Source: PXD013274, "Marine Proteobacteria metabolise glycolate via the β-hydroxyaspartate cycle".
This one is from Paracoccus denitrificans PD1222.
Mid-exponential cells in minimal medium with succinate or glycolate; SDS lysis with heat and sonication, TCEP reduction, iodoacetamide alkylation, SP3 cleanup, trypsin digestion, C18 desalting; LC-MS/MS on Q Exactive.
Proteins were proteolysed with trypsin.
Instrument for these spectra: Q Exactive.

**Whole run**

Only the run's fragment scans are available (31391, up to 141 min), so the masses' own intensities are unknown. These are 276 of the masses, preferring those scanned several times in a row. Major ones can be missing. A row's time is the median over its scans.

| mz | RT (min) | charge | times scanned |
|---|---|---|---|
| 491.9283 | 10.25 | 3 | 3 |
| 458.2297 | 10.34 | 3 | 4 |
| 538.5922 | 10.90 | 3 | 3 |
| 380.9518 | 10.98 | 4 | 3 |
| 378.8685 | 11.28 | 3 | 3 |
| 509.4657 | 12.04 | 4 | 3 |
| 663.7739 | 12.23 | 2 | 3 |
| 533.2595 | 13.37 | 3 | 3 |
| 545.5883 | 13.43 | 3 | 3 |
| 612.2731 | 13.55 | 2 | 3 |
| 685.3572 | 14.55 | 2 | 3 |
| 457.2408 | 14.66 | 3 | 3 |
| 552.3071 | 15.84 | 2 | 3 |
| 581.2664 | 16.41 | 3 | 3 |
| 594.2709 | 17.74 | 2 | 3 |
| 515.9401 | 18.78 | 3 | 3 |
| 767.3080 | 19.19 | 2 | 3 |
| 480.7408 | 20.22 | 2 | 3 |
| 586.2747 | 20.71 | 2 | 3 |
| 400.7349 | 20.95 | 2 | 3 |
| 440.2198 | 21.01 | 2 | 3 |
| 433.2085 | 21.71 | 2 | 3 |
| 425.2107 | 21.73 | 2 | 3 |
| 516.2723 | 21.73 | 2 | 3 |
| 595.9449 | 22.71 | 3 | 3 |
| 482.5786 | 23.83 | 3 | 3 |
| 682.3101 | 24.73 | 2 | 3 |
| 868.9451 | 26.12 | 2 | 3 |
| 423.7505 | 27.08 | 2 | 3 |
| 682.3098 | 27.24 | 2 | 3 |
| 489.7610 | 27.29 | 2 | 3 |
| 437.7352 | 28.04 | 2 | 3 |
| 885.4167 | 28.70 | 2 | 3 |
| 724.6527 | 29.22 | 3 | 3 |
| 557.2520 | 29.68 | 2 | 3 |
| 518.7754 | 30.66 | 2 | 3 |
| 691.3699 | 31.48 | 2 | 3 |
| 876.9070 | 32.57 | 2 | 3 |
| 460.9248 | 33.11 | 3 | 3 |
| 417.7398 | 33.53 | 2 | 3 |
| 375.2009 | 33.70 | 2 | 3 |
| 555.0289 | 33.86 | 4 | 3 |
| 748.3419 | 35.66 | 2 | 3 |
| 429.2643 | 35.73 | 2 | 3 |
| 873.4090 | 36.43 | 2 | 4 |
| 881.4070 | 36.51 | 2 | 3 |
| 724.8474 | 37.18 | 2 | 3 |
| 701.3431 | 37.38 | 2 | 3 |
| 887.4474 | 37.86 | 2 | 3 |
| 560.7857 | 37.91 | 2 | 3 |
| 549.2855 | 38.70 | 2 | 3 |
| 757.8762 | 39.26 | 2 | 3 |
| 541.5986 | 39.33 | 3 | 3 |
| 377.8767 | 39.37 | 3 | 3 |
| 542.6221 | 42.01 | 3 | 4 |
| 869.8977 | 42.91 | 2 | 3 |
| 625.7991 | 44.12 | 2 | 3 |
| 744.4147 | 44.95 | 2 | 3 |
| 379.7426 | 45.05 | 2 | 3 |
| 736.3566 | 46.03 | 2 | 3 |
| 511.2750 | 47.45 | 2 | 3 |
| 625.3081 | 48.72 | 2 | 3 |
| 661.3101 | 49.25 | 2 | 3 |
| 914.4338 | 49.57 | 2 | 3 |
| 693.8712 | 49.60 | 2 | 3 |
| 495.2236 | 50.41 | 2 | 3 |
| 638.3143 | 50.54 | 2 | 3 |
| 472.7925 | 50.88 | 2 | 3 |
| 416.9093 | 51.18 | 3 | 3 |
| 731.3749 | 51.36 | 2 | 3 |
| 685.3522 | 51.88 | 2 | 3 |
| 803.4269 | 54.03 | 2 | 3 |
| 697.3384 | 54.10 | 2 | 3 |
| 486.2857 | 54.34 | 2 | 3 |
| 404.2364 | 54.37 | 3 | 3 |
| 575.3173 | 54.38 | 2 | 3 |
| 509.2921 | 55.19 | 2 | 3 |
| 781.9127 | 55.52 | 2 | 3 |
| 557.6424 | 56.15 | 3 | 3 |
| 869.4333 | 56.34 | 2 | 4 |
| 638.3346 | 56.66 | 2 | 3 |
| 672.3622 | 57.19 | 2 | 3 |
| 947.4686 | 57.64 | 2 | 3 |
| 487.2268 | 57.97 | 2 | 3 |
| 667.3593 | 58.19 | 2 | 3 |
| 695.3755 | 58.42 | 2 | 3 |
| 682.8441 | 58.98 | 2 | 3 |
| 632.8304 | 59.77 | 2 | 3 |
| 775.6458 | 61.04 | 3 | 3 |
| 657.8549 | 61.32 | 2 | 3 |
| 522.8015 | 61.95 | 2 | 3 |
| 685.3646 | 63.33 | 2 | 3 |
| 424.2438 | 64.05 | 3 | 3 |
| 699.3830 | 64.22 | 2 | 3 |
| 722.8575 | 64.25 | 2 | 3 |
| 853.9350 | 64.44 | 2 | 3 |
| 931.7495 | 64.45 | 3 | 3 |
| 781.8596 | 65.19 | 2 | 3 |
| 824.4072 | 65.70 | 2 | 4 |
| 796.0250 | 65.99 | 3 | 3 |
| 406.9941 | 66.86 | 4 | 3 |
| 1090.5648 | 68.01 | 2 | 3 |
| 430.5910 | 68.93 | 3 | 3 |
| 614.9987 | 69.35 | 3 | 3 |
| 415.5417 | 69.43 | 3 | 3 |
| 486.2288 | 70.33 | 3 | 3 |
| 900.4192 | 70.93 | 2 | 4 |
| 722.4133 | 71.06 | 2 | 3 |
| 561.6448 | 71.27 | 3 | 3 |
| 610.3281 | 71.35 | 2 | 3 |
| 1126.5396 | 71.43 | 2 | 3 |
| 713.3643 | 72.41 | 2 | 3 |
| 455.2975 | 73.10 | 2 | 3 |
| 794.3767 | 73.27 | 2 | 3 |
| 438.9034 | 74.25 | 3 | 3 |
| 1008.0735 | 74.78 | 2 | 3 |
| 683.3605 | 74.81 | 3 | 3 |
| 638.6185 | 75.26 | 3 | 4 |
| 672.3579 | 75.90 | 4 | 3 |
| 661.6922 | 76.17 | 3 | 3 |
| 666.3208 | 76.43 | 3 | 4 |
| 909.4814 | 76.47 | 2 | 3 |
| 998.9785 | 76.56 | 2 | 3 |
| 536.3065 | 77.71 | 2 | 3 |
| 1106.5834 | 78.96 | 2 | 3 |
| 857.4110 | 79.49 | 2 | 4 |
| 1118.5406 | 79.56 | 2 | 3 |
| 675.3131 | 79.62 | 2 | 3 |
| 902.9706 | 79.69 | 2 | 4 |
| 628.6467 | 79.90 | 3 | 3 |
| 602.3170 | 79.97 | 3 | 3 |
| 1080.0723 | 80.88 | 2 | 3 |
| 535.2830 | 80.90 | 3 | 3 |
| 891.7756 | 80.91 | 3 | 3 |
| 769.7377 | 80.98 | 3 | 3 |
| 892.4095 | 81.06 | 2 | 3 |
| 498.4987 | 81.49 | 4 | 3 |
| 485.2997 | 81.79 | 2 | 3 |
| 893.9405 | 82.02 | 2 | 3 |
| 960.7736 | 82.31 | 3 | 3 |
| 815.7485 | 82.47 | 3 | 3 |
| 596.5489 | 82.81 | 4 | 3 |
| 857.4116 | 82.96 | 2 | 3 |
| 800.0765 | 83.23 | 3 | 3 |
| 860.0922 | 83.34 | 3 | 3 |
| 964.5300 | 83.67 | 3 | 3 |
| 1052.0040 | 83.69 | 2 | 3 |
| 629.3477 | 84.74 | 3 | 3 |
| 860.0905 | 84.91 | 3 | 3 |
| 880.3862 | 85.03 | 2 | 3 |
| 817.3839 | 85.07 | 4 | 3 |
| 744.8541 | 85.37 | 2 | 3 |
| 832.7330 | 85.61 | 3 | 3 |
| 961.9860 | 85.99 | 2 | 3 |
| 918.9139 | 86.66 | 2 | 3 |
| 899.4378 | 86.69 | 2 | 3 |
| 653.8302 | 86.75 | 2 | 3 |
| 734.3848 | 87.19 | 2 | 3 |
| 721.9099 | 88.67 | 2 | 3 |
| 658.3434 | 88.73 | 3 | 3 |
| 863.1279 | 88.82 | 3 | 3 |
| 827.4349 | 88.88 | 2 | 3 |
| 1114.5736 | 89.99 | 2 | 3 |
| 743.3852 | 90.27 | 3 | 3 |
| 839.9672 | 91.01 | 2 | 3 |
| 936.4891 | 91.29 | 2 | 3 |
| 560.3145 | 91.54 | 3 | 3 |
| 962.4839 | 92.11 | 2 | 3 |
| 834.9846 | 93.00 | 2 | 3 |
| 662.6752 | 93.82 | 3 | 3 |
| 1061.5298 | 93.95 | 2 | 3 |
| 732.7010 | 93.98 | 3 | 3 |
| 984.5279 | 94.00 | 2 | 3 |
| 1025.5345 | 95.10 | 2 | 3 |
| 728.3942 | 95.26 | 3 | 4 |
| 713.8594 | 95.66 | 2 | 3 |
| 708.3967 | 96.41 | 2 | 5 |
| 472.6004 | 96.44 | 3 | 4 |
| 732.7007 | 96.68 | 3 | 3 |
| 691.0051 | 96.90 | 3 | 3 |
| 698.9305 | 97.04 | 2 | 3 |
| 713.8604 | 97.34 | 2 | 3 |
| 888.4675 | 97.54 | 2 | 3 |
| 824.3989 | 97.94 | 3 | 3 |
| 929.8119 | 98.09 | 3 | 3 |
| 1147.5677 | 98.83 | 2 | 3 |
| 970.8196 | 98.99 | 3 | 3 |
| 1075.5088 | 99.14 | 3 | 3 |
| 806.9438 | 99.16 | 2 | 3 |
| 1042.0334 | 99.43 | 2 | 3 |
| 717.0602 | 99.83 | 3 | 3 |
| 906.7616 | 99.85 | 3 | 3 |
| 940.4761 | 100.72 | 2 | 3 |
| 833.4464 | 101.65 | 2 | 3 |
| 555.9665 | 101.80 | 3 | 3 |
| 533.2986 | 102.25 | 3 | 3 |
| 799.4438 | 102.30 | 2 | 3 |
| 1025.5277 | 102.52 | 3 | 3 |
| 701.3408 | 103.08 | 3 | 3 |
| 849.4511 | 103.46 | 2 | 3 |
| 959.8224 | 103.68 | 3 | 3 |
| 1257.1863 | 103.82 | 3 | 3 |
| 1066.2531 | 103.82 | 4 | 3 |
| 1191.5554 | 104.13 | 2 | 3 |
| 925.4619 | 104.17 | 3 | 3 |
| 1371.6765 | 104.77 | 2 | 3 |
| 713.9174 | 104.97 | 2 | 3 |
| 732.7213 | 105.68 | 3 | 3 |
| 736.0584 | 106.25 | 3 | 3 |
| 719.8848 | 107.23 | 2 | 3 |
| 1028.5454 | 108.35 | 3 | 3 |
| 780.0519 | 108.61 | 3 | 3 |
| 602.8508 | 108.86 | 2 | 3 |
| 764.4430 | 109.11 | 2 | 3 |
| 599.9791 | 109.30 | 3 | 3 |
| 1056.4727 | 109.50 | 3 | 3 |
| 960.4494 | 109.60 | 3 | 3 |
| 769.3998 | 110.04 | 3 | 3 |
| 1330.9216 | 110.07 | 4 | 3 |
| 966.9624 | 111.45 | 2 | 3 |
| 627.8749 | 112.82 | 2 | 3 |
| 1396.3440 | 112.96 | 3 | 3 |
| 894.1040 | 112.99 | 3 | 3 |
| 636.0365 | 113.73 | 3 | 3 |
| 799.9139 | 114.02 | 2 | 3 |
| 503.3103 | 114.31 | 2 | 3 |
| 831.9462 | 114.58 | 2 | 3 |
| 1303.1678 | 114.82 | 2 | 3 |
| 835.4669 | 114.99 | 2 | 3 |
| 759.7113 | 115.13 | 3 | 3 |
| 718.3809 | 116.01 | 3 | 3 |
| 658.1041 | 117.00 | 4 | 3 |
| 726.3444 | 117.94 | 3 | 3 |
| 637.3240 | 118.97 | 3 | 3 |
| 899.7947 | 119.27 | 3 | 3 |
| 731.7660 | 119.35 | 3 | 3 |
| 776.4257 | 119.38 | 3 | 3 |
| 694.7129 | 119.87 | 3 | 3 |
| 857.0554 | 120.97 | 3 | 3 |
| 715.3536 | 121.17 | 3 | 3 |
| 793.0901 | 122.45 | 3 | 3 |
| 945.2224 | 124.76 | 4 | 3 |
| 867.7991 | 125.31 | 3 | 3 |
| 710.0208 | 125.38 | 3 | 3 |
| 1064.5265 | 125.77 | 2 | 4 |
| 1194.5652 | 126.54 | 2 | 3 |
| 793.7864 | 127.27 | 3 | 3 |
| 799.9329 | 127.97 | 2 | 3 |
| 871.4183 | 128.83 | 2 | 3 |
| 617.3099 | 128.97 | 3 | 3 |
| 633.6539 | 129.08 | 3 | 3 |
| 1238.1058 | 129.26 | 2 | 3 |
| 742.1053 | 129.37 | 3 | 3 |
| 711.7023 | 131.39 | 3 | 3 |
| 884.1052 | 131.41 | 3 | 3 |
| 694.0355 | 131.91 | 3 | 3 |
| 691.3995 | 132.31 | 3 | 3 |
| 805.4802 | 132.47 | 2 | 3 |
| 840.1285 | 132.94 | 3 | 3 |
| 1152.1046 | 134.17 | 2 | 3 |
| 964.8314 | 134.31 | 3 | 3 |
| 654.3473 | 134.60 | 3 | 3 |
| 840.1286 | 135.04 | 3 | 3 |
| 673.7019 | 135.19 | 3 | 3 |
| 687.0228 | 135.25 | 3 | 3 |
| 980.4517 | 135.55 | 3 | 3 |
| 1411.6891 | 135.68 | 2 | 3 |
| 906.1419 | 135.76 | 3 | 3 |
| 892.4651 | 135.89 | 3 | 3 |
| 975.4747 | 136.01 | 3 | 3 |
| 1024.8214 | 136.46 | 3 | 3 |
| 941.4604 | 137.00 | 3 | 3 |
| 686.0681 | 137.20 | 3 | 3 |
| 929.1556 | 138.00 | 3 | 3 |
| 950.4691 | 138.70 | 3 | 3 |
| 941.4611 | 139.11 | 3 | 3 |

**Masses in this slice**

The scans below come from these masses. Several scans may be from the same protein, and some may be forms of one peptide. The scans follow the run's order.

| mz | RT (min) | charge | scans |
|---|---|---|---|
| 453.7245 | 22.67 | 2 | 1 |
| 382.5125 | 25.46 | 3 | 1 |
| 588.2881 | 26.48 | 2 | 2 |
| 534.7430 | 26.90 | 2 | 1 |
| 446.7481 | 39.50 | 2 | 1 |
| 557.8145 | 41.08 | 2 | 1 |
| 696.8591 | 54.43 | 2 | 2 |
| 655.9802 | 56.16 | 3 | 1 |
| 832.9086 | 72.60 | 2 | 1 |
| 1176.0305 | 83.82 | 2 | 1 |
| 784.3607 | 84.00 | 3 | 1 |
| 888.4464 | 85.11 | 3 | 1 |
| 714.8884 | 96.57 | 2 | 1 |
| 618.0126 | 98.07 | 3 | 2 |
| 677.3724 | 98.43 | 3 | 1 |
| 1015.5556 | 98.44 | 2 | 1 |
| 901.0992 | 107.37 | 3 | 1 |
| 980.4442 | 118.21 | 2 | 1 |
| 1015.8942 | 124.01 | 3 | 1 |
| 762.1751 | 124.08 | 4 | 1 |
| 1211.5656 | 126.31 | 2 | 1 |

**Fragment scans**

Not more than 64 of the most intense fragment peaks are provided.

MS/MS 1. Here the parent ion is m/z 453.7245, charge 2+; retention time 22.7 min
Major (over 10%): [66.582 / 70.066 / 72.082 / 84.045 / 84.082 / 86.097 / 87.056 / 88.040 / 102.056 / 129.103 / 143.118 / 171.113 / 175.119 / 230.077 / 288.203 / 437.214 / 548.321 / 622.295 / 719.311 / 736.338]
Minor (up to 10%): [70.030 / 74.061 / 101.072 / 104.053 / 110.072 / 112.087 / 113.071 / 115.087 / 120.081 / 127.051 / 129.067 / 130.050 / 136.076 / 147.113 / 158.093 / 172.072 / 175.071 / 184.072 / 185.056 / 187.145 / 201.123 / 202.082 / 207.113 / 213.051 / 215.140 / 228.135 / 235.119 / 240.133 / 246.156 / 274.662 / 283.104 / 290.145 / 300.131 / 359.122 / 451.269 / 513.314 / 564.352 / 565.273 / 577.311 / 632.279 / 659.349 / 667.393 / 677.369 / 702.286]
Explained peaks:
| m/z | ion |
|---|---|
| 175.119 | y1 |
| 290.145 | y2 |
| 437.214 | y3 |
| 565.273 | y4 |
| 622.295 | y5 |
| 736.338 | y6 |
| 171.113 | b2 |
| 158.093 | y1-NH3 |
| 719.311 | y6-NH3 |
| 143.118 | a2 |
| 172.072 | internal NG |
| 228.135 | internal LN |
| 300.131 | internal NGQ |
| 84.045 | imm Q-NH3 |
| 86.097 | imm L/I |
| 87.056 | imm N |
| 88.040 | imm D |
| 101.072 | imm Q |
| 112.087 | imm R-NH3 |
| 120.081 | imm F |
ID: GLNGQFDR - confident, 99%

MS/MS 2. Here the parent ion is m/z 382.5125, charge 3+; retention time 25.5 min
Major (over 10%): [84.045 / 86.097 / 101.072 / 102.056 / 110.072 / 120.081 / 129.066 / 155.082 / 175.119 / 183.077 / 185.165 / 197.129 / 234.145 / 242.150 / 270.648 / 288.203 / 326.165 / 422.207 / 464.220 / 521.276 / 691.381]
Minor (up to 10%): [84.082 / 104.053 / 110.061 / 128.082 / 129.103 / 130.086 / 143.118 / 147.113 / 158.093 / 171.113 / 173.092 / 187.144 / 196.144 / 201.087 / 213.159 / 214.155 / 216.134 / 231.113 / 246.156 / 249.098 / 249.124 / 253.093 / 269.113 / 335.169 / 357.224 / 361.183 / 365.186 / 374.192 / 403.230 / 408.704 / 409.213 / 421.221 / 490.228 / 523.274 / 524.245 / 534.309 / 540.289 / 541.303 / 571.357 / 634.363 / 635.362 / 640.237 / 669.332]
Explained peaks:
| m/z | ion |
|---|---|
| 175.119 | y1 |
| 288.203 | y2 |
| 403.230 | y3 |
| 540.289 | y4 |
| 270.648 | y4++ |
| 669.332 | y5 |
| 335.169 | y5++ |
| 408.704 | y6++ |
| 201.087 | b2 |
| 158.093 | y1-NH3 |
| 326.165 | y5-H2O++ |
| 464.220 | y7-H2O++ |
| 183.077 | b2-H2O |
| 102.056 | a1 |
| 173.092 | a2 |
| 253.093 | internal HD |
| 84.045 | imm E-H2O |
| 86.097 | imm L/I |
| 110.072 | imm H |
| 120.081 | imm F |
ID: EAEFEHDLR - confident, 99%
Likely co-fragmented peptide: AGLVGMSK [z=2] - b2 129.066, y1 147.113, y2 234.145, b3 242.150, y3 365.186, y4 422.207, y5 521.276, y6 634.363, y7 691.381

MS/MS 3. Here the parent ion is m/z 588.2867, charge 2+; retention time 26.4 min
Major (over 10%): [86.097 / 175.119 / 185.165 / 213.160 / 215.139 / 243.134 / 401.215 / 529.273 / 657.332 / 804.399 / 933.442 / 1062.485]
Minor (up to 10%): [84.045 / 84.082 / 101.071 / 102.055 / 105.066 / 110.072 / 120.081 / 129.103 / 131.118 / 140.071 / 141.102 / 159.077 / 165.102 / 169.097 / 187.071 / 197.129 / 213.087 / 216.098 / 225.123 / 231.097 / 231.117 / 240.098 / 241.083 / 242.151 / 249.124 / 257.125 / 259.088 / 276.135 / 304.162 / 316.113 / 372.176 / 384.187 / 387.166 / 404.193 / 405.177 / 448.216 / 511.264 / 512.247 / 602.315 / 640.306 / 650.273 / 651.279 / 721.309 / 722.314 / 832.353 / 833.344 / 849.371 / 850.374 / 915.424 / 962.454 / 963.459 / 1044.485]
Explained peaks:
| m/z | ion |
|---|---|
| 175.119 | y1 |
| 304.162 | y2 |
| 401.215 | y3 |
| 529.273 | y4 |
| 657.332 | y5 |
| 804.399 | y6 |
| 933.442 | y7 |
| 1062.485 | y8 |
| 243.134 | b2 |
| 372.176 | b3 |
| 384.187 | y3-NH3 |
| 511.264 | y4-H2O |
| 512.247 | y4-NH3 |
| 640.306 | y5-NH3 |
| 915.424 | y7-H2O |
| 1044.485 | y8-H2O |
| 225.123 | b2-H2O |
| 215.139 | a2 |
| 257.125 | internal QQ |
| 276.135 | internal FQ |
| 387.166 | internal EFQ-H2O |
| 404.193 | internal FQQ |
| 405.177 | internal EFQ |
| 84.045 | imm E-H2O |
| 86.097 | imm L/I |
| 101.071 | imm Q |
| 102.055 | imm E |
| 120.081 | imm F |
ID: IEEFQQPER - confident, 99%
Likely co-fragmented peptide: VLLQASDGSER [z=2] - b2 213.160, y4 448.216, y6 650.273, y7 721.309, y8 849.371, y9 962.454

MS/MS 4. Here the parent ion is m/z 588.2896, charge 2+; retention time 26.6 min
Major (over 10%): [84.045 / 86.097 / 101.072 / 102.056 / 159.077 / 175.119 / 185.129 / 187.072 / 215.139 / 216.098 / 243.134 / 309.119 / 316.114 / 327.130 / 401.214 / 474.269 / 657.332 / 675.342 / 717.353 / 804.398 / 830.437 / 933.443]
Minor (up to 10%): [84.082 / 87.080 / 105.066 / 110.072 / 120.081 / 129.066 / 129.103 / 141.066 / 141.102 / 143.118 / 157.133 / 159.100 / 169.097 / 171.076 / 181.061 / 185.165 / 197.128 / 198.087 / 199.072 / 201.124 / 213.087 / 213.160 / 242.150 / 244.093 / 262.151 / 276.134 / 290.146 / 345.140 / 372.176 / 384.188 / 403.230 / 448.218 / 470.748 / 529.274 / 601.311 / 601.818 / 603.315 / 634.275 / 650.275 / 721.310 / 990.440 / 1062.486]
Same precursor as scan 3 and at about the same time. Recurring here: that scan's b3, y1, y3, y4, y5, y6, y7 and y8.
Explained peaks:
| m/z | ion |
|---|---|
| 175.119 | y1 |
| 401.214 | y3 |
| 529.274 | y4 |
| 657.332 | y5 |
| 804.398 | y6 |
| 933.443 | y7 |
| 1062.486 | y8 |
| 243.134 | b2 |
| 372.176 | b3 |
| 384.188 | y3-NH3 |
| 215.139 | a2 |
| 84.045 | imm E-H2O |
| 86.097 | imm L/I |
| 101.072 | imm Q |
| 102.056 | imm E |
| 120.081 | imm F |
ID: IEEFQQPER - confident, 99%

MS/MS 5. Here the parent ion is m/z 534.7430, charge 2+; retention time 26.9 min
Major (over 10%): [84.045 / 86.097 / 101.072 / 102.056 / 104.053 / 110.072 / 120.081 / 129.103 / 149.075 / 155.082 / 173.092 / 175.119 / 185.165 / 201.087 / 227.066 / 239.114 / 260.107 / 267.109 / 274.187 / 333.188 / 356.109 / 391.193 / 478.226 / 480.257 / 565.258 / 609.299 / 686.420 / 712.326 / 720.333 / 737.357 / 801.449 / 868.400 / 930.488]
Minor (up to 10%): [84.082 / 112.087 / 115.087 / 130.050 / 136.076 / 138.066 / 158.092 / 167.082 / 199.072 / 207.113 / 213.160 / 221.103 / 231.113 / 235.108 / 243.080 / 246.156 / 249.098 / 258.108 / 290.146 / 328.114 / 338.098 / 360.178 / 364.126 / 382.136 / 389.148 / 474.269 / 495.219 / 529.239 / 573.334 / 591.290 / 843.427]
Explained peaks:
| m/z | ion |
|---|---|
| 175.119 | y1 |
| 246.156 | y2 |
| 333.188 | y3 |
| 480.257 | y4 |
| 609.299 | y5 |
| 737.357 | y6 |
| 868.400 | y7 |
| 201.087 | b2 |
| 158.092 | y1-NH3 |
| 591.290 | y5-H2O |
| 720.333 | y6-NH3 |
| 360.178 | y6-H2O++ |
| 173.092 | a2 |
| 207.113 | internal FS-CO |
| 235.108 | internal FS |
| 258.108 | internal QE |
| 260.107 | internal MQ |
| 389.148 | internal EMQ |
| 84.045 | imm E-H2O |
| 101.072 | imm Q |
| 102.056 | imm E |
| 104.053 | imm M |
| 112.087 | imm R-NH3 |
| 120.081 | imm F |
ID: AEMQEFSAR - confident, 99%
Likely co-fragmented peptide: HEDLVAEVR [z=2] - b2 267.109, y2 274.187, b3 382.136, y4 474.269, b4 495.219, y5 573.334, y6 686.420, y7 801.449, y8 930.488

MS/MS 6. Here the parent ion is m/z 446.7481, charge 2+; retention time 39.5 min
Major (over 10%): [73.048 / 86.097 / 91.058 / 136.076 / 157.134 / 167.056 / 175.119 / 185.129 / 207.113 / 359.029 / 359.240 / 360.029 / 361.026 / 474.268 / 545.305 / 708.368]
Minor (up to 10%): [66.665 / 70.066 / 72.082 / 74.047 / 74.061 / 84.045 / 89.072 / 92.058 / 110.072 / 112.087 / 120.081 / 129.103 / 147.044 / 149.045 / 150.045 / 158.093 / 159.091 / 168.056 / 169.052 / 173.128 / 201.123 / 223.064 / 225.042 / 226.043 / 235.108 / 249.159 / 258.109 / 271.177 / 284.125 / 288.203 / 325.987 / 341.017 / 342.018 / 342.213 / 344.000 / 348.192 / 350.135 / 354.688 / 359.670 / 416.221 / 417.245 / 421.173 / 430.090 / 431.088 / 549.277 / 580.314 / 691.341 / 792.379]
Explained peaks:
| m/z | ion |
|---|---|
| 175.119 | y1 |
| 288.203 | y2 |
| 359.240 | y3 |
| 474.268 | y4 |
| 545.305 | y5 |
| 708.368 | y6 |
| 354.688 | y6++ |
| 185.129 | b2 |
| 348.192 | b3 |
| 158.093 | y1-NH3 |
| 271.177 | y2-NH3 |
| 342.213 | y3-NH3 |
| 691.341 | y6-NH3 |
| 157.134 | a2 |
| 207.113 | internal YA-CO |
| 235.108 | internal YA |
| 258.109 | internal ADA |
| 350.135 | internal YAD |
| 421.173 | internal YADA |
| 86.097 | imm L/I |
| 112.087 | imm R-NH3 |
| 136.076 | imm Y |
ID: AIYADALR - confident, 99%

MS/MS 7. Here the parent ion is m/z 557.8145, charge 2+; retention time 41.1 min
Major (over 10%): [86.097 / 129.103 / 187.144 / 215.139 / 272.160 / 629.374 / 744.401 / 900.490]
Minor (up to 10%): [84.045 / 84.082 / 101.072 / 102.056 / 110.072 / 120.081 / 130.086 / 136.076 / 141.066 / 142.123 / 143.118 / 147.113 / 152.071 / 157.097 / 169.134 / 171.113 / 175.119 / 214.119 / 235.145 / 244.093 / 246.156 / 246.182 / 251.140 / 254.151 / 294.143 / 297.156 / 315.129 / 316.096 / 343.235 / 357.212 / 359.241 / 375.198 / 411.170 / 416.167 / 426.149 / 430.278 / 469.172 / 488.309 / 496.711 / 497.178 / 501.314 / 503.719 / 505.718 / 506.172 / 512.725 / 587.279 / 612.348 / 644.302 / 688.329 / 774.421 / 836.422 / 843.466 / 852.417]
Explained peaks:
| m/z | ion |
|---|---|
| 175.119 | y1 |
| 246.156 | y2 |
| 359.241 | y3 |
| 430.278 | y4 |
| 501.314 | y5 |
| 629.374 | y6 |
| 744.401 | y7 |
| 843.466 | y8 |
| 900.490 | y9 |
| 215.139 | b2 |
| 272.160 | b3 |
| 612.348 | y6-NH3 |
| 254.151 | b3-H2O |
| 187.144 | a2 |
| 129.103 | internal GV-CO |
| 143.118 | internal IG-CO |
| 157.097 | internal GV |
| 171.113 | internal IG |
| 244.093 | internal DQ |
| 315.129 | internal DQA |
| 84.045 | imm Q-NH3 |
| 86.097 | imm L/I |
| 101.072 | imm Q |
ID: TIGVDQAALAR - confident, 99%

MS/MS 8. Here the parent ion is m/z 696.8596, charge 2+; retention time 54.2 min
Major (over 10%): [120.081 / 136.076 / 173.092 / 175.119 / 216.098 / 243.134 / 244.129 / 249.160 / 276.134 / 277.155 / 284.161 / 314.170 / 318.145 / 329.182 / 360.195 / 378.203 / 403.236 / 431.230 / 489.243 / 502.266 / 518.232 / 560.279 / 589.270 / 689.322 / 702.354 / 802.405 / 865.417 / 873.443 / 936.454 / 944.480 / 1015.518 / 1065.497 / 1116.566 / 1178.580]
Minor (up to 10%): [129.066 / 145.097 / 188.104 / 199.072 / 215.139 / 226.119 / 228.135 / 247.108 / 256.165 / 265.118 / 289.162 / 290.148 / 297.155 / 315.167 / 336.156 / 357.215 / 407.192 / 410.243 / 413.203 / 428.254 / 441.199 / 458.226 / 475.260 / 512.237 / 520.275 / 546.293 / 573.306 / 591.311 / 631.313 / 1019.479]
Explained peaks:
| m/z | ion |
|---|---|
| 175.119 | y1 |
| 289.162 | y2 |
| 360.195 | y3 |
| 489.243 | y4 |
| 560.279 | y5 |
| 689.322 | y6 |
| 802.405 | y7 |
| 873.443 | y8 |
| 944.480 | y9 |
| 1015.518 | y10 |
| 1116.566 | y11 |
| 277.155 | b2 |
| 378.203 | b3 |
| 520.275 | b5 |
| 591.311 | b6 |
| 336.156 | y6-H2O++ |
| 631.313 | y12-H2O++ |
| 431.230 | b4-H2O |
| 502.266 | b5-H2O |
| 573.306 | b6-H2O |
| 249.160 | a2 |
| 145.097 | internal TA-CO |
| 173.092 | internal TA |
| 215.139 | internal LE-CO |
| 226.119 | internal TAA-H2O |
| 243.134 | internal LE |
| 244.129 | internal TAA |
| 247.108 | internal YT-H2O |
| 256.165 | internal AAL |
| 265.118 | internal YT |
| 314.170 | internal ALE |
| 315.167 | internal TAAA |
| 407.192 | internal YTAA |
| 136.076 | imm Y |
ID: LYTAAALEAEANR - confident, 99%
Likely co-fragmented peptide: TNLEAYIANNDR [z=2] - b2 216.098, y2 290.148, b3 329.182, b4 458.226, y4 518.232, y5 589.270, y6 702.354, y7 865.417, y8 936.454, y9 1065.497, y10 1178.580

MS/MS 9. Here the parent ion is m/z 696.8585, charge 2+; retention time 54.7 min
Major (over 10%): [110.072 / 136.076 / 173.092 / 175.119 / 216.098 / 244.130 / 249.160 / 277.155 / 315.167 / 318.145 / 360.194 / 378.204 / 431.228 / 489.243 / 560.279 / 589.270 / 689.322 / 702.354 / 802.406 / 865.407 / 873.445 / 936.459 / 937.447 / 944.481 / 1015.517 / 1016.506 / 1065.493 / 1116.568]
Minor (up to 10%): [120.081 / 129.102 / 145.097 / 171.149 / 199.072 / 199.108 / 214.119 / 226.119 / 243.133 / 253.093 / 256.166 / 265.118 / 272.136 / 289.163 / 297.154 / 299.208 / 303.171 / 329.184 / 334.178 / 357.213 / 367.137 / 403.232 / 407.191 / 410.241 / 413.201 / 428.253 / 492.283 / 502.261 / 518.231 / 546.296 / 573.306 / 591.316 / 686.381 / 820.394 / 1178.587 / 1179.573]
The same precursor as scan 8. Recurring here: scan 8's y4, y5, y6, y7, y8, y9, y10 and y11.
Explained peaks:
| m/z | ion |
|---|---|
| 175.119 | y1 |
| 289.163 | y2 |
| 489.243 | y4 |
| 560.279 | y5 |
| 689.322 | y6 |
| 802.406 | y7 |
| 873.445 | y8 |
| 944.481 | y9 |
| 1015.517 | y10 |
| 1116.568 | y11 |
| 277.155 | b2 |
| 378.204 | b3 |
| 591.316 | b6 |
| 272.136 | y2-NH3 |
| 431.228 | b4-H2O |
| 573.306 | b6-H2O |
| 249.160 | a2 |
| 145.097 | internal TA-CO |
| 173.092 | internal TA |
| 214.119 | internal AAA |
| 226.119 | internal TAA-H2O |
| 243.133 | internal LE |
| 244.130 | internal TAA |
| 256.166 | internal AAL |
| 265.118 | internal YT |
| 315.167 | internal TAAA |
| 407.191 | internal YTAA |
| 136.076 | imm Y |
ID: LYTAAALEAEANR - confident, 99%
Likely co-fragmented peptide: TNLEAYIANNDR [z=2] - b2 216.098, b3 329.184, y4 518.231, y5 589.270, y6 702.354, y8 936.459, y9 1065.493, y10 1178.587

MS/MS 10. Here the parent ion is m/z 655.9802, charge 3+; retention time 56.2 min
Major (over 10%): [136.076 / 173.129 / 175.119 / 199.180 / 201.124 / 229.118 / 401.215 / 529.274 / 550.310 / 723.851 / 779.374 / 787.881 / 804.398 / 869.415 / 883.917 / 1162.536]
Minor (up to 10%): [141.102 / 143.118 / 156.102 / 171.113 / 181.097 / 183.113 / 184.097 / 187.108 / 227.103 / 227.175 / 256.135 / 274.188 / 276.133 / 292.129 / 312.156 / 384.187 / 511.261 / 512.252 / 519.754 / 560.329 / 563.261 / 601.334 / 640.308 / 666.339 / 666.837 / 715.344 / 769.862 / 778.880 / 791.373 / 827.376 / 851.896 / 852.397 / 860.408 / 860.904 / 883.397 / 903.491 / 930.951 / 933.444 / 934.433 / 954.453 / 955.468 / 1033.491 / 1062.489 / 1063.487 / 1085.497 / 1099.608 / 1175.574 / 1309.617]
Against scan 4, this peptide measures about 790.35 Da heavier. Shared peaks include that scan's y1, y3, y4, y6, y7 and y8. Shifted by that mass: scan 4's b2 to 1033.491 (b8 here), b3 to 1162.536 (b9 here).
Explained peaks:
| m/z | ion |
|---|---|
| 175.119 | y1 |
| 401.215 | y3 |
| 529.274 | y4 |
| 804.398 | y6 |
| 933.444 | y7 |
| 1062.489 | y8 |
| 1175.574 | y9 |
| 666.339 | y10++ |
| 723.851 | y11++ |
| 787.881 | y12++ |
| 869.415 | y13++ |
| 229.118 | b2 |
| 791.373 | b6 |
| 1033.491 | b8 |
| 1162.536 | b9 |
| 1309.617 | b10 |
| 384.187 | y3-NH3 |
| 511.261 | y4-H2O |
| 512.252 | y4-NH3 |
| 256.135 | y4-H2O++ |
| 640.308 | y5-NH3 |
| 715.344 | y11-NH3++ |
| 778.880 | y12-H2O++ |
| 779.374 | y12-NH3++ |
| 860.408 | y13-H2O++ |
| 860.904 | y13-NH3++ |
| 201.124 | a2 |
| 227.103 | internal PE |
| 276.133 | internal FQ |
| 292.129 | internal YQ |
| 563.261 | internal YQDR |
| 136.076 | imm Y |
| 666.837 | y10++ 13C |
| 1063.487 | y8 13C |
ID: DLYQDRIEEFQQPER - confident, 99%

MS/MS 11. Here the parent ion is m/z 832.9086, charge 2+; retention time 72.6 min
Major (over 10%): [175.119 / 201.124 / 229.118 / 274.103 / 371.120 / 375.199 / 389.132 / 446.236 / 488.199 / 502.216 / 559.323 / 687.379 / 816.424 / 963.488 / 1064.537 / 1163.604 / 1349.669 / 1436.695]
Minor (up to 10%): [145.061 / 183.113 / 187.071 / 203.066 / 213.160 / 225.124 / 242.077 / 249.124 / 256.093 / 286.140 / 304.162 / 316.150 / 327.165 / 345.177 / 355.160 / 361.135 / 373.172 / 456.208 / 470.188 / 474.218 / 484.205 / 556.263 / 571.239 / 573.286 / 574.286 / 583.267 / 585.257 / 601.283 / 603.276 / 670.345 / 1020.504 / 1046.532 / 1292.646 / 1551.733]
Explained peaks:
| m/z | ion |
|---|---|
| 175.119 | y1 |
| 304.162 | y2 |
| 375.199 | y3 |
| 446.236 | y4 |
| 559.323 | y5 |
| 687.379 | y6 |
| 816.424 | y7 |
| 963.488 | y8 |
| 1064.537 | y9 |
| 1163.604 | y10 |
| 1292.646 | y11 |
| 1349.669 | y12 |
| 1436.695 | y13 |
| 1551.733 | y14 |
| 229.118 | b2 |
| 316.150 | b3 |
| 373.172 | b4 |
| 502.216 | b5 |
| 601.283 | b6 |
| 1046.532 | y9-H2O |
| 355.160 | b4-H2O |
| 484.205 | b5-H2O |
| 583.267 | b6-H2O |
| 201.124 | a2 |
| 345.177 | a4 |
| 474.218 | a5 |
| 573.286 | a6 |
| 145.061 | internal SG |
| 187.071 | internal GE |
| 203.066 | internal DS |
| 249.124 | internal TF |
| 256.093 | internal SGE-H2O |
| 274.103 | internal SGE |
| 286.140 | internal GEV |
| 389.132 | internal DSGE |
ID: IDSGEVTFEQLAAER - confident, 99%

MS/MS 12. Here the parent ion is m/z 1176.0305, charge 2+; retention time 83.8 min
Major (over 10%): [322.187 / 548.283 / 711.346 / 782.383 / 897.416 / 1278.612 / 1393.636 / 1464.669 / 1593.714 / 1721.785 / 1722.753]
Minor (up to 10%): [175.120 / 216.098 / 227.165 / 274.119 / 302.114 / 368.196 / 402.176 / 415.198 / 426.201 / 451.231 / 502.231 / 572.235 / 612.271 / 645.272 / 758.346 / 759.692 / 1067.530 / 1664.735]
Explained peaks:
| m/z | ion |
|---|---|
| 175.120 | y1 |
| 322.187 | y2 |
| 451.231 | y3 |
| 548.283 | y4 |
| 711.346 | y5 |
| 782.383 | y6 |
| 897.416 | y7 |
| 1067.530 | y9 |
| 1278.612 | y11 |
| 1393.636 | y12 |
| 1464.669 | y13 |
| 1593.714 | y14 |
| 1664.735 | y15 |
| 1721.785 | y16 |
| 415.198 | b3 |
| 502.231 | b4 |
| 758.346 | b7 |
| 612.271 | b5-H2O |
| 216.098 | internal SQ |
| 274.119 | internal WS |
| 302.114 | internal DW |
| 402.176 | internal WSQ |
ID: IDWSQGAEADPNGIDAYPEFR - confident, 99%

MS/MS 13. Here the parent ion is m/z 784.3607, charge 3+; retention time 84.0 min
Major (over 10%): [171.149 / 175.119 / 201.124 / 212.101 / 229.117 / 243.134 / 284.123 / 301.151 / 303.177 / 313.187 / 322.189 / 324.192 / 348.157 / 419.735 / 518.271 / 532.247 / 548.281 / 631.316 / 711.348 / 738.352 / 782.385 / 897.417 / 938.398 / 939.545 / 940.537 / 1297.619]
Same neutral mass as scan 12, at another charge and at about the same time. Shared peaks include that scan's y1, y2, y4, y5, y6 and y7.
Explained peaks:
| m/z | ion |
|---|---|
| 175.119 | y1 |
| 322.189 | y2 |
| 548.281 | y4 |
| 711.348 | y5 |
| 782.385 | y6 |
| 897.417 | y7 |
| 229.117 | b2 |
| 201.124 | a2 |
| 284.123 | internal ADP |
ID: IDWSQGAEADPNGIDAYPEFR - probable, 90%

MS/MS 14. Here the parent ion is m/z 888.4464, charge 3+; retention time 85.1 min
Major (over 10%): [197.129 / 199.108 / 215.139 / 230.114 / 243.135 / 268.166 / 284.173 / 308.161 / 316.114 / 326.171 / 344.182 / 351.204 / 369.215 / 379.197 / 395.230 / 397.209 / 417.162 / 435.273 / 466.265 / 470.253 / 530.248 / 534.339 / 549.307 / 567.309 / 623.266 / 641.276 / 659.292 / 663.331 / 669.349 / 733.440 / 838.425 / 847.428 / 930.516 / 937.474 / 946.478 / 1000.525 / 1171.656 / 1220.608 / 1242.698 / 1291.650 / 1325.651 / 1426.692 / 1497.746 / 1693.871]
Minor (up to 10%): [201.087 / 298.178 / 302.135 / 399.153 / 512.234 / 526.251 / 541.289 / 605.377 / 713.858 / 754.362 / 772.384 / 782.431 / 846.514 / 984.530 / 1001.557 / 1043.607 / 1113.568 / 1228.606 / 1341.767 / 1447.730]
Explained peaks:
| m/z | ion |
|---|---|
| 284.173 | y2 |
| 470.253 | y3 |
| 541.289 | y4 |
| 669.349 | y5 |
| 782.431 | y6 |
| 984.530 | y8 |
| 1113.568 | y9 |
| 1228.606 | y10 |
| 1325.651 | y11 |
| 663.331 | y11++ |
| 1426.692 | y12 |
| 713.858 | y12++ |
| 1497.746 | y13 |
| 1693.871 | y15 |
| 847.428 | y15++ |
| 946.478 | y17++ |
| 243.135 | b2 |
| 344.182 | b3 |
| 659.292 | b6 |
| 772.384 | b7 |
| 838.425 | y15-H2O++ |
| 937.474 | y17-H2O++ |
| 326.171 | b3-H2O |
| 397.209 | b4-H2O |
| 526.251 | b5-H2O |
| 641.276 | b6-H2O |
| 754.362 | b7-H2O |
| 215.139 | a2 |
| 197.129 | internal PV |
| 199.108 | internal PT |
| 201.087 | internal AE |
| 268.166 | internal PVA |
| 298.178 | internal TPV |
| 302.135 | internal TAE |
| 316.114 | internal AED |
| 369.215 | internal TPVA |
| 395.230 | internal PTPV |
| 417.162 | internal TAED |
| 466.265 | internal PTPVA |
ID: ELTAEDLPTPVATPDETTLQAWHK - confident, 99%

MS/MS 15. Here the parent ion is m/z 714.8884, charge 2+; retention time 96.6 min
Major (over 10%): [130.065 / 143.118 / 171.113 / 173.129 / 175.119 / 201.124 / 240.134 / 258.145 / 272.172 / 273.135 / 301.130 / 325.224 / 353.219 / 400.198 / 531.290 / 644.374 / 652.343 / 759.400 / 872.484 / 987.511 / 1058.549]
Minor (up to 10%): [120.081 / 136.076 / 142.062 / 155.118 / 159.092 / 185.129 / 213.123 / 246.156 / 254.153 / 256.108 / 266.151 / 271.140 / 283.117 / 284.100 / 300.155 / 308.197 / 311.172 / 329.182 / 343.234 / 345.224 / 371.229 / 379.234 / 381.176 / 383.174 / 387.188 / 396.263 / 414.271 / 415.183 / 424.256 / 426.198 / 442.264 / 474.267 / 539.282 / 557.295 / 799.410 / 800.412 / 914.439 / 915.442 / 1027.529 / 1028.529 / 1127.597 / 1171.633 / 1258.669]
Explained peaks:
| m/z | ion |
|---|---|
| 175.119 | y1 |
| 246.156 | y2 |
| 345.224 | y3 |
| 474.267 | y4 |
| 531.290 | y5 |
| 644.374 | y6 |
| 759.400 | y7 |
| 872.484 | y8 |
| 987.511 | y9 |
| 1058.549 | y10 |
| 1171.633 | y11 |
| 1258.669 | y12 |
| 171.113 | b2 |
| 258.145 | b3 |
| 371.229 | b4 |
| 442.264 | b5 |
| 557.295 | b6 |
| 240.134 | b3-H2O |
| 353.219 | b4-H2O |
| 424.256 | b5-H2O |
| 539.282 | b6-H2O |
| 143.118 | a2 |
| 343.234 | a4 |
| 414.271 | a5 |
| 173.129 | internal LS-CO |
| 185.129 | internal LA |
| 201.124 | internal LS |
| 300.155 | internal LAD |
| 387.188 | internal SLAD |
| 415.183 | internal ADID |
ID: GLSLADIDLGEVAR - confident, 99%
Likely co-fragmented peptide: NWVLDFPPADPR [z=2] - y2 272.172, b2 301.130, b3 400.198, y6 652.343, y7 799.410, y8 914.439

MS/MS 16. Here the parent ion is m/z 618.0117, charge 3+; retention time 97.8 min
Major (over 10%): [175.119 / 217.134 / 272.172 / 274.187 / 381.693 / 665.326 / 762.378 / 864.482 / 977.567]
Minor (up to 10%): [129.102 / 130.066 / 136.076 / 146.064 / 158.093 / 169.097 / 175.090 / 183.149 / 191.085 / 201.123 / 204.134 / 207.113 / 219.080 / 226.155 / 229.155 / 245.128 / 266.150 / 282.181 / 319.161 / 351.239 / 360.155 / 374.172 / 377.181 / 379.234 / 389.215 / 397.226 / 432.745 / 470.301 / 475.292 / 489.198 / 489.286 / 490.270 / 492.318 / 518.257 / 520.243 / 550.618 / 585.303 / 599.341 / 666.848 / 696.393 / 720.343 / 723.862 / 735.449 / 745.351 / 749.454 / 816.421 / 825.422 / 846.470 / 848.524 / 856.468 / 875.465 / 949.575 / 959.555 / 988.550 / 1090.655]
Explained peaks:
| m/z | ion |
|---|---|
| 175.119 | y1 |
| 274.187 | y2 |
| 389.215 | y3 |
| 518.257 | y4 |
| 665.326 | y5 |
| 762.378 | y6 |
| 381.693 | y6++ |
| 875.465 | y7 |
| 988.550 | y8 |
| 470.301 | b4 |
| 599.341 | b5 |
| 696.393 | b6 |
| 397.226 | b7++ |
| 864.482 | b8 |
| 432.745 | b8++ |
| 977.567 | b9 |
| 489.286 | b9++ |
| 1090.655 | b10 |
| 158.093 | y1-NH3 |
| 745.351 | y6-NH3 |
| 846.470 | b8-H2O |
| 959.555 | b9-H2O |
| 201.123 | a2 |
| 949.575 | a9 |
| 169.097 | internal PA |
| 217.134 | internal PF-CO |
| 245.128 | internal PF |
| 266.150 | internal PPA |
| 282.181 | internal PAL |
| 374.172 | internal PFE |
| 379.234 | internal PPAL |
| 489.198 | internal PFED |
| 492.318 | internal PPALI |
ID: LDKIEPPALIPFEDVR - confident, 99%

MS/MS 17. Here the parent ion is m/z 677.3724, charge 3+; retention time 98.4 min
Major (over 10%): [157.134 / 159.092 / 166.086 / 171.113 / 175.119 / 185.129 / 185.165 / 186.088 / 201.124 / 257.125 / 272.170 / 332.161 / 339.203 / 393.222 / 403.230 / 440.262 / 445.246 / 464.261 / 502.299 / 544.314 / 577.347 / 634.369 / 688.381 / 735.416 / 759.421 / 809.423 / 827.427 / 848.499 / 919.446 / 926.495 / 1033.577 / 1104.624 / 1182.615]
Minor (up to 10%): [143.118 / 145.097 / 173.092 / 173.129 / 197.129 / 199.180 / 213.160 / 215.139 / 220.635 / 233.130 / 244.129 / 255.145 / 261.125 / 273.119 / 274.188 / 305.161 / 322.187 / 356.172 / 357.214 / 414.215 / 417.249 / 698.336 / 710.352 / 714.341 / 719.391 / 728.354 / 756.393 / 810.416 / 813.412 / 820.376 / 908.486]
Explained peaks:
| m/z | ion |
|---|---|
| 175.119 | y1 |
| 322.187 | y2 |
| 393.222 | y3 |
| 464.261 | y4 |
| 577.347 | y5 |
| 634.369 | y6 |
| 735.416 | y7 |
| 848.499 | y8 |
| 1033.577 | y10 |
| 1104.624 | y11 |
| 171.113 | b2 |
| 357.214 | b4 |
| 756.393 | b8 |
| 827.427 | b9 |
| 926.495 | b10 |
| 1182.615 | b13 |
| 305.161 | y2-NH3 |
| 339.203 | b4-H2O |
| 809.423 | b9-H2O |
| 908.486 | b10-H2O |
| 143.118 | a2 |
| 157.134 | internal IA-CO |
| 185.129 | internal IA |
| 186.088 | internal GQ |
| 197.129 | internal IT-H2O |
| 215.139 | internal IT |
| 244.129 | internal GVS |
| 257.125 | internal AGQ |
ID: LGVSVGDQAVAGQITGIAAFR - confident, 99%

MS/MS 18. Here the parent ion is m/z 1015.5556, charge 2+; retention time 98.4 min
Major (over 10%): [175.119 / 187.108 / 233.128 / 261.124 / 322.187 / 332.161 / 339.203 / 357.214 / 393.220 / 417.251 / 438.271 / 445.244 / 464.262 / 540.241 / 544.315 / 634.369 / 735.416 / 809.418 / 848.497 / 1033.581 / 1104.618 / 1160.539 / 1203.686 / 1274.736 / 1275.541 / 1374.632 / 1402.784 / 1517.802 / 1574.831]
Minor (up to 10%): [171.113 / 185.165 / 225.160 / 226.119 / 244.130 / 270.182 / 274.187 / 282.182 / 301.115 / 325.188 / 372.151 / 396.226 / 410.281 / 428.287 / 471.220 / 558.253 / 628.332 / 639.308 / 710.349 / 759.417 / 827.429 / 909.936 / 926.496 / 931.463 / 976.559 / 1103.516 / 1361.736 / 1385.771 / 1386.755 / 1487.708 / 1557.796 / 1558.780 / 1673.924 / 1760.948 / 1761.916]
Same neutral mass as scan 17, at another charge and at about the same time. Recurring here: that scan's y1, y2, y4, y6, y7, y8, y10 and y11.
Explained peaks:
| m/z | ion |
|---|---|
| 175.119 | y1 |
| 322.187 | y2 |
| 464.262 | y4 |
| 634.369 | y6 |
| 735.416 | y7 |
| 848.497 | y8 |
| 976.559 | y9 |
| 1033.581 | y10 |
| 1104.618 | y11 |
| 1203.686 | y12 |
| 1402.784 | y14 |
| 1517.802 | y15 |
| 1574.831 | y16 |
| 1760.948 | y18 |
| 171.113 | b2 |
| 270.182 | b3 |
| 357.214 | b4 |
| 628.332 | b7 |
| 827.429 | b9 |
| 926.496 | b10 |
| 1557.796 | y16-NH3 |
| 339.203 | b4-H2O |
| 438.271 | b5-H2O |
| 809.418 | b9-H2O |
| 187.108 | internal VS |
| 226.119 | internal GVS-H2O |
| 244.130 | internal GVS |
| 301.115 | internal GDQ |
| 372.151 | internal GDQA |
ID: LGVSVGDQAVAGQITGIAAFR - confident, 99%

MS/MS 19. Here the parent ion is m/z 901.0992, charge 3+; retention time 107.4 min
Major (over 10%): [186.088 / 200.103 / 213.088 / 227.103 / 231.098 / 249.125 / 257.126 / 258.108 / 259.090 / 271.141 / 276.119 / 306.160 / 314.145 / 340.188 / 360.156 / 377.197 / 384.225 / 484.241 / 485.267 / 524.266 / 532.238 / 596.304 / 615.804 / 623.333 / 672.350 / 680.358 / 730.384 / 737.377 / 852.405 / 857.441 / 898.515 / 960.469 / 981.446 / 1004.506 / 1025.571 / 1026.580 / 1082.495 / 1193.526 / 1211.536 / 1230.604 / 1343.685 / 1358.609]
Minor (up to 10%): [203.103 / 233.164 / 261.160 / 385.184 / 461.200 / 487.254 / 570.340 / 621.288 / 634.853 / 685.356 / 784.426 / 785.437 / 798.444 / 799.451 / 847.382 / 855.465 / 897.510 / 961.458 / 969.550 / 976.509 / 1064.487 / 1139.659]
Explained peaks:
| m/z | ion |
|---|---|
| 306.160 | y2 |
| 377.197 | y3 |
| 524.266 | y4 |
| 623.333 | y5 |
| 680.358 | y6 |
| 737.377 | y7 |
| 852.405 | y8 |
| 981.446 | y9 |
| 1082.495 | y10 |
| 1211.536 | y11 |
| 1358.609 | y12 |
| 271.141 | b3 |
| 384.225 | b4 |
| 857.441 | b8 |
| 1004.506 | b9 |
| 1230.604 | b11 |
| 615.804 | b11++ |
| 1343.685 | b12 |
| 672.350 | b12++ |
| 1064.487 | y10-H2O |
| 1193.526 | y11-H2O |
| 596.304 | b6-H2O |
| 976.509 | a9 |
| 200.103 | internal AQ |
| 203.103 | internal TE-CO |
| 213.088 | internal TE-H2O |
| 227.103 | internal PE |
| 231.098 | internal TE |
| 233.164 | internal LF-CO |
| 261.160 | internal LF |
| 340.188 | internal PEL |
| 360.156 | internal DFP |
| 487.254 | internal FPEL |
ID: AAQLTEKDFPELFETEDGGVFAMR - confident, 99%

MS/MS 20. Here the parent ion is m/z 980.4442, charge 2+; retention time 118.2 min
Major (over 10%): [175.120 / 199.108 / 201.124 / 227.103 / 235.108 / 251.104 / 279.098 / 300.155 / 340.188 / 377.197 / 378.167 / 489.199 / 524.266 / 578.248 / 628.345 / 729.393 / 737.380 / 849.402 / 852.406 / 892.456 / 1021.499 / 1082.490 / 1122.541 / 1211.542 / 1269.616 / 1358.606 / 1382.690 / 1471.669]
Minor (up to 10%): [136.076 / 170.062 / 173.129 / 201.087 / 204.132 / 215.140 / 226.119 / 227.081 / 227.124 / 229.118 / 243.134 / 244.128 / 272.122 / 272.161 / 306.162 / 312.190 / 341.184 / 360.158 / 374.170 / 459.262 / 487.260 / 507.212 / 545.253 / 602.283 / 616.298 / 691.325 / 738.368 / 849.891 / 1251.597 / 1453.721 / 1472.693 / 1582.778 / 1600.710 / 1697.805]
Compared with scan 19, this peptide measures about 741.40 Da lighter. The peaks in common include scan 19's y2, y3, y4, y7, y8, y10, y11 and y12. Moved by the same mass: scan 19's b11 to 489.199 (b4 here), b12 to 602.283 (b5 here).
Explained peaks:
| m/z | ion |
|---|---|
| 175.120 | y1 |
| 306.162 | y2 |
| 377.197 | y3 |
| 524.266 | y4 |
| 737.380 | y7 |
| 852.406 | y8 |
| 1082.490 | y10 |
| 1211.542 | y11 |
| 1358.606 | y12 |
| 1697.805 | y15 |
| 849.402 | y15++ |
| 360.158 | b3 |
| 489.199 | b4 |
| 602.283 | b5 |
| 235.108 | a2 |
| 199.108 | internal PE-CO |
| 215.140 | internal EL-CO |
| 227.103 | internal PE |
| 243.134 | internal EL |
| 340.188 | internal PEL |
| 374.170 | internal FPE |
| 616.298 | internal PELFE |
ID: DFPELFETEDGGVFAMR - confident, 99%
Likely co-fragmented peptide: DYVEALFTEYTPLAGDR [z=2] - b2 279.098, b3 378.167, b4 507.212, b5 578.248, y6 628.345, y7 729.393, y8 892.456, y9 1021.499, y10 1122.541, y11 1269.616, y12 1382.690, y14 1582.778

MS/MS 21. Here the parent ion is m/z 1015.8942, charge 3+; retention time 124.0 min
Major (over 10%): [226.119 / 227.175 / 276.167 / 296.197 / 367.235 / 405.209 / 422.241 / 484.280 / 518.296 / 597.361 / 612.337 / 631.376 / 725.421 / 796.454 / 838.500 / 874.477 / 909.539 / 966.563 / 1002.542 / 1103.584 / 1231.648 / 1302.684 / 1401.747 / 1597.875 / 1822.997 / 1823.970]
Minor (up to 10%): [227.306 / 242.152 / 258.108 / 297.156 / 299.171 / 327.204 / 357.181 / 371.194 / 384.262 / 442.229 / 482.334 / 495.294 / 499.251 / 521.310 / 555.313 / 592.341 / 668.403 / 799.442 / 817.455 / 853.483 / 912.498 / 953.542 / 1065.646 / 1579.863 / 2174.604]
Explained peaks:
| m/z | ion |
|---|---|
| 276.167 | y2 |
| 405.209 | y3 |
| 518.296 | y4 |
| 631.376 | y5 |
| 817.455 | y6 |
| 874.477 | y7 |
| 1002.542 | y8 |
| 1103.584 | y9 |
| 1231.648 | y10 |
| 1302.684 | y11 |
| 1401.747 | y12 |
| 1597.875 | y14 |
| 799.442 | y14++ |
| 1822.997 | y16 |
| 227.175 | b2 |
| 725.421 | b7 |
| 838.500 | b8 |
| 909.539 | b9 |
| 966.563 | b10 |
| 1065.646 | b11 |
| 1579.863 | y14-H2O |
| 226.119 | internal PQ |
| 242.152 | internal LQ |
| 258.108 | internal DAA |
| 296.197 | internal PVV |
| 297.156 | internal APQ |
| 299.171 | internal VAQ |
| 327.204 | internal AALA |
| 367.235 | internal PVVA |
| 371.194 | internal DAAL |
| 422.241 | internal PQPV |
| 495.294 | internal PVVAQ |
| 521.310 | internal PQPVV |
ID: LILQDAALAGVSAPQPVVAQTQGWLLETR - confident, 99%

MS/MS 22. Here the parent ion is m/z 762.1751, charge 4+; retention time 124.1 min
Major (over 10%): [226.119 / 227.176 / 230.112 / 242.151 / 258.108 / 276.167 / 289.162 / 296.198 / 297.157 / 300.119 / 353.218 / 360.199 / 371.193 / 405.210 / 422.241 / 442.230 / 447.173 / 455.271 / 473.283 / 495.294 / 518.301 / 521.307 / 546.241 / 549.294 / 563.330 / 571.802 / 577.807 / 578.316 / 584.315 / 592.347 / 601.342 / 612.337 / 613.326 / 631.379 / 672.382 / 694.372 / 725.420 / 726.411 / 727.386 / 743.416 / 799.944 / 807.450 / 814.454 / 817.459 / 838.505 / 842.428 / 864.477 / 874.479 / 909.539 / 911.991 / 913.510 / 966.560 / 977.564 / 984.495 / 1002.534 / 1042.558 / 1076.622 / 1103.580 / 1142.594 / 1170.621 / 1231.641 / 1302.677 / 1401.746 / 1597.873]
The same neutral mass as scan 21, at another charge and at about the same time. Shared peaks include scan 21's y6, y7, y8, y9, y10, y11, y12 and y14.
Explained peaks:
| m/z | ion |
|---|---|
| 276.167 | y2 |
| 405.210 | y3 |
| 518.301 | y4 |
| 631.379 | y5 |
| 817.459 | y6 |
| 874.479 | y7 |
| 1002.534 | y8 |
| 1103.580 | y9 |
| 1231.641 | y10 |
| 1302.677 | y11 |
| 1401.746 | y12 |
| 1597.873 | y14 |
| 911.991 | y16++ |
| 227.176 | b2 |
| 725.420 | b7 |
| 838.505 | b8 |
| 909.539 | b9 |
| 966.560 | b10 |
| 242.151 | internal LAG |
| 258.108 | internal DAA |
| 296.198 | internal PVV |
| 297.157 | internal APQ |
| 371.193 | internal DAAL |
| 422.241 | internal PQPV |
| 495.294 | internal PVVAQ |
| 521.307 | internal PQPVV |
| 592.347 | internal PQPVVA |
ID: LILQDAALAGVSAPQPVVAQTQGWLLETR - confident, 99%
Likely co-fragmented peptide: STEEVLGLMGIFAR [z=2] - b4 447.173, b5 546.241, y5 563.330, y6 694.372, y7 807.450, y8 864.477, y9 977.564

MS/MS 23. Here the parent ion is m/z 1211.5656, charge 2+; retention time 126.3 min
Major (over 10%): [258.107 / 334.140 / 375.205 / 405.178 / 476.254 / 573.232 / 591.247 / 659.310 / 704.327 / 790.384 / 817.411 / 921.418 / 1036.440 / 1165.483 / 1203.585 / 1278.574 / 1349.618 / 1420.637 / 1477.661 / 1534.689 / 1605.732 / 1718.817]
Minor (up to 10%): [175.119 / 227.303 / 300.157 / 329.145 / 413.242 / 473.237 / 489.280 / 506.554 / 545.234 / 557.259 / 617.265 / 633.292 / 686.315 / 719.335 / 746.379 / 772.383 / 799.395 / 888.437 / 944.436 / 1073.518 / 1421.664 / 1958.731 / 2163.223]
Explained peaks:
| m/z | ion |
|---|---|
| 375.205 | y3 |
| 476.254 | y4 |
| 719.335 | y6 |
| 790.384 | y7 |
| 921.418 | y8 |
| 1036.440 | y9 |
| 1165.483 | y10 |
| 1278.574 | y11 |
| 1349.618 | y12 |
| 1420.637 | y13 |
| 1477.661 | y14 |
| 1534.689 | y15 |
| 1605.732 | y16 |
| 1718.817 | y17 |
| 258.107 | b3 |
| 405.178 | b4 |
| 591.247 | b6 |
| 704.327 | b7 |
| 817.411 | b8 |
| 888.437 | b9 |
| 1073.518 | b12 |
| 573.232 | b6-H2O |
| 686.315 | b7-H2O |
| 799.395 | b8-H2O |
| 300.157 | internal ADL |
| 334.140 | internal GEF |
| 413.242 | internal ADLL |
ID: AGEFADLLAGGAALEDMAQDTPMK - confident, 99%

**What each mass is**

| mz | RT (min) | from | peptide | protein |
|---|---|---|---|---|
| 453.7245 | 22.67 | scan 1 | GLNGQFDR | Putative peptidyl-prolyl cis-trans isomerase (A1B3Y1) |
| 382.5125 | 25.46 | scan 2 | EAEFEHDLR | Putative peptidyl-prolyl cis-trans isomerase (A1B3Y1) |
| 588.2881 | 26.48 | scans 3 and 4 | IEEFQQPER | Putative peptidyl-prolyl cis-trans isomerase (A1B3Y1) |
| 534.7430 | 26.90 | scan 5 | AEMQEFSAR | Putative peptidyl-prolyl cis-trans isomerase (A1B3Y1) |
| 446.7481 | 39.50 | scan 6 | AIYADALR | Putative peptidyl-prolyl cis-trans isomerase (A1B3Y1) |
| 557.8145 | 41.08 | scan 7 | TIGVDQAALAR | Putative peptidyl-prolyl cis-trans isomerase (A1B3Y1) |
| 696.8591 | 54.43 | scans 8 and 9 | LYTAAALEAEANR | Putative peptidyl-prolyl cis-trans isomerase (A1B3Y1) |
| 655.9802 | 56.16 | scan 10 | DLYQDRIEEFQQPER | Putative peptidyl-prolyl cis-trans isomerase (A1B3Y1) |
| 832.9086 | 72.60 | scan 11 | IDSGEVTFEQLAAER | Putative peptidyl-prolyl cis-trans isomerase (A1B3Y1) |
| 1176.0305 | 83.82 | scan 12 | IDWSQGAEADPNGIDAYPEFR | Putative peptidyl-prolyl cis-trans isomerase (A1B3Y1) |
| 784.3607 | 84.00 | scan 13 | IDWSQGAEADPNGIDAYPEFR | Putative peptidyl-prolyl cis-trans isomerase (A1B3Y1) |
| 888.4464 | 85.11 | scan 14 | ELTAEDLPTPVATPDETTLQAWHK | Putative peptidyl-prolyl cis-trans isomerase (A1B3Y1) |
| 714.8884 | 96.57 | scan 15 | GLSLADIDLGEVAR | Putative peptidyl-prolyl cis-trans isomerase (A1B3Y1) |
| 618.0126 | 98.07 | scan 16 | LDKIEPPALIPFEDVR | Putative peptidyl-prolyl cis-trans isomerase (A1B3Y1) |
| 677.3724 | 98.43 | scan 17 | LGVSVGDQAVAGQITGIAAFR | Putative peptidyl-prolyl cis-trans isomerase (A1B3Y1) |
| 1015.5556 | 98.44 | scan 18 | LGVSVGDQAVAGQITGIAAFR | Putative peptidyl-prolyl cis-trans isomerase (A1B3Y1) |
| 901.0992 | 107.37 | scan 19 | AAQLTEKDFPELFETEDGGVFAMR | Putative peptidyl-prolyl cis-trans isomerase (A1B3Y1) |
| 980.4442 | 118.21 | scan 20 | DFPELFETEDGGVFAMR | Putative peptidyl-prolyl cis-trans isomerase (A1B3Y1) |
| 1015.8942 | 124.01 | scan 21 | LILQDAALAGVSAPQPVVAQTQGWLLETR | Putative peptidyl-prolyl cis-trans isomerase (A1B3Y1) |
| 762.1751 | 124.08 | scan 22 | LILQDAALAGVSAPQPVVAQTQGWLLETR | Putative peptidyl-prolyl cis-trans isomerase (A1B3Y1) |
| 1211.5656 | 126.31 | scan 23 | AGEFADLLAGGAALEDMAQDTPMK | Putative peptidyl-prolyl cis-trans isomerase (A1B3Y1) |

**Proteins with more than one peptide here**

- Scans 1, 2, 3, 4, 5, 6, 7, 8, 9, 10, 11, 12, 13, 14, 15, 16, 17, 18, 19, 20, 21, 22 and 23: 18 peptides of Putative peptidyl-prolyl cis-trans isomerase (Pden_2133, A1B3Y1). These scans cover residues 55-63, 75-135, 141-149, 155-183, 189-212, 249-263, 284-312, 380-403, 407-427 and 430-469 of its 652 residues.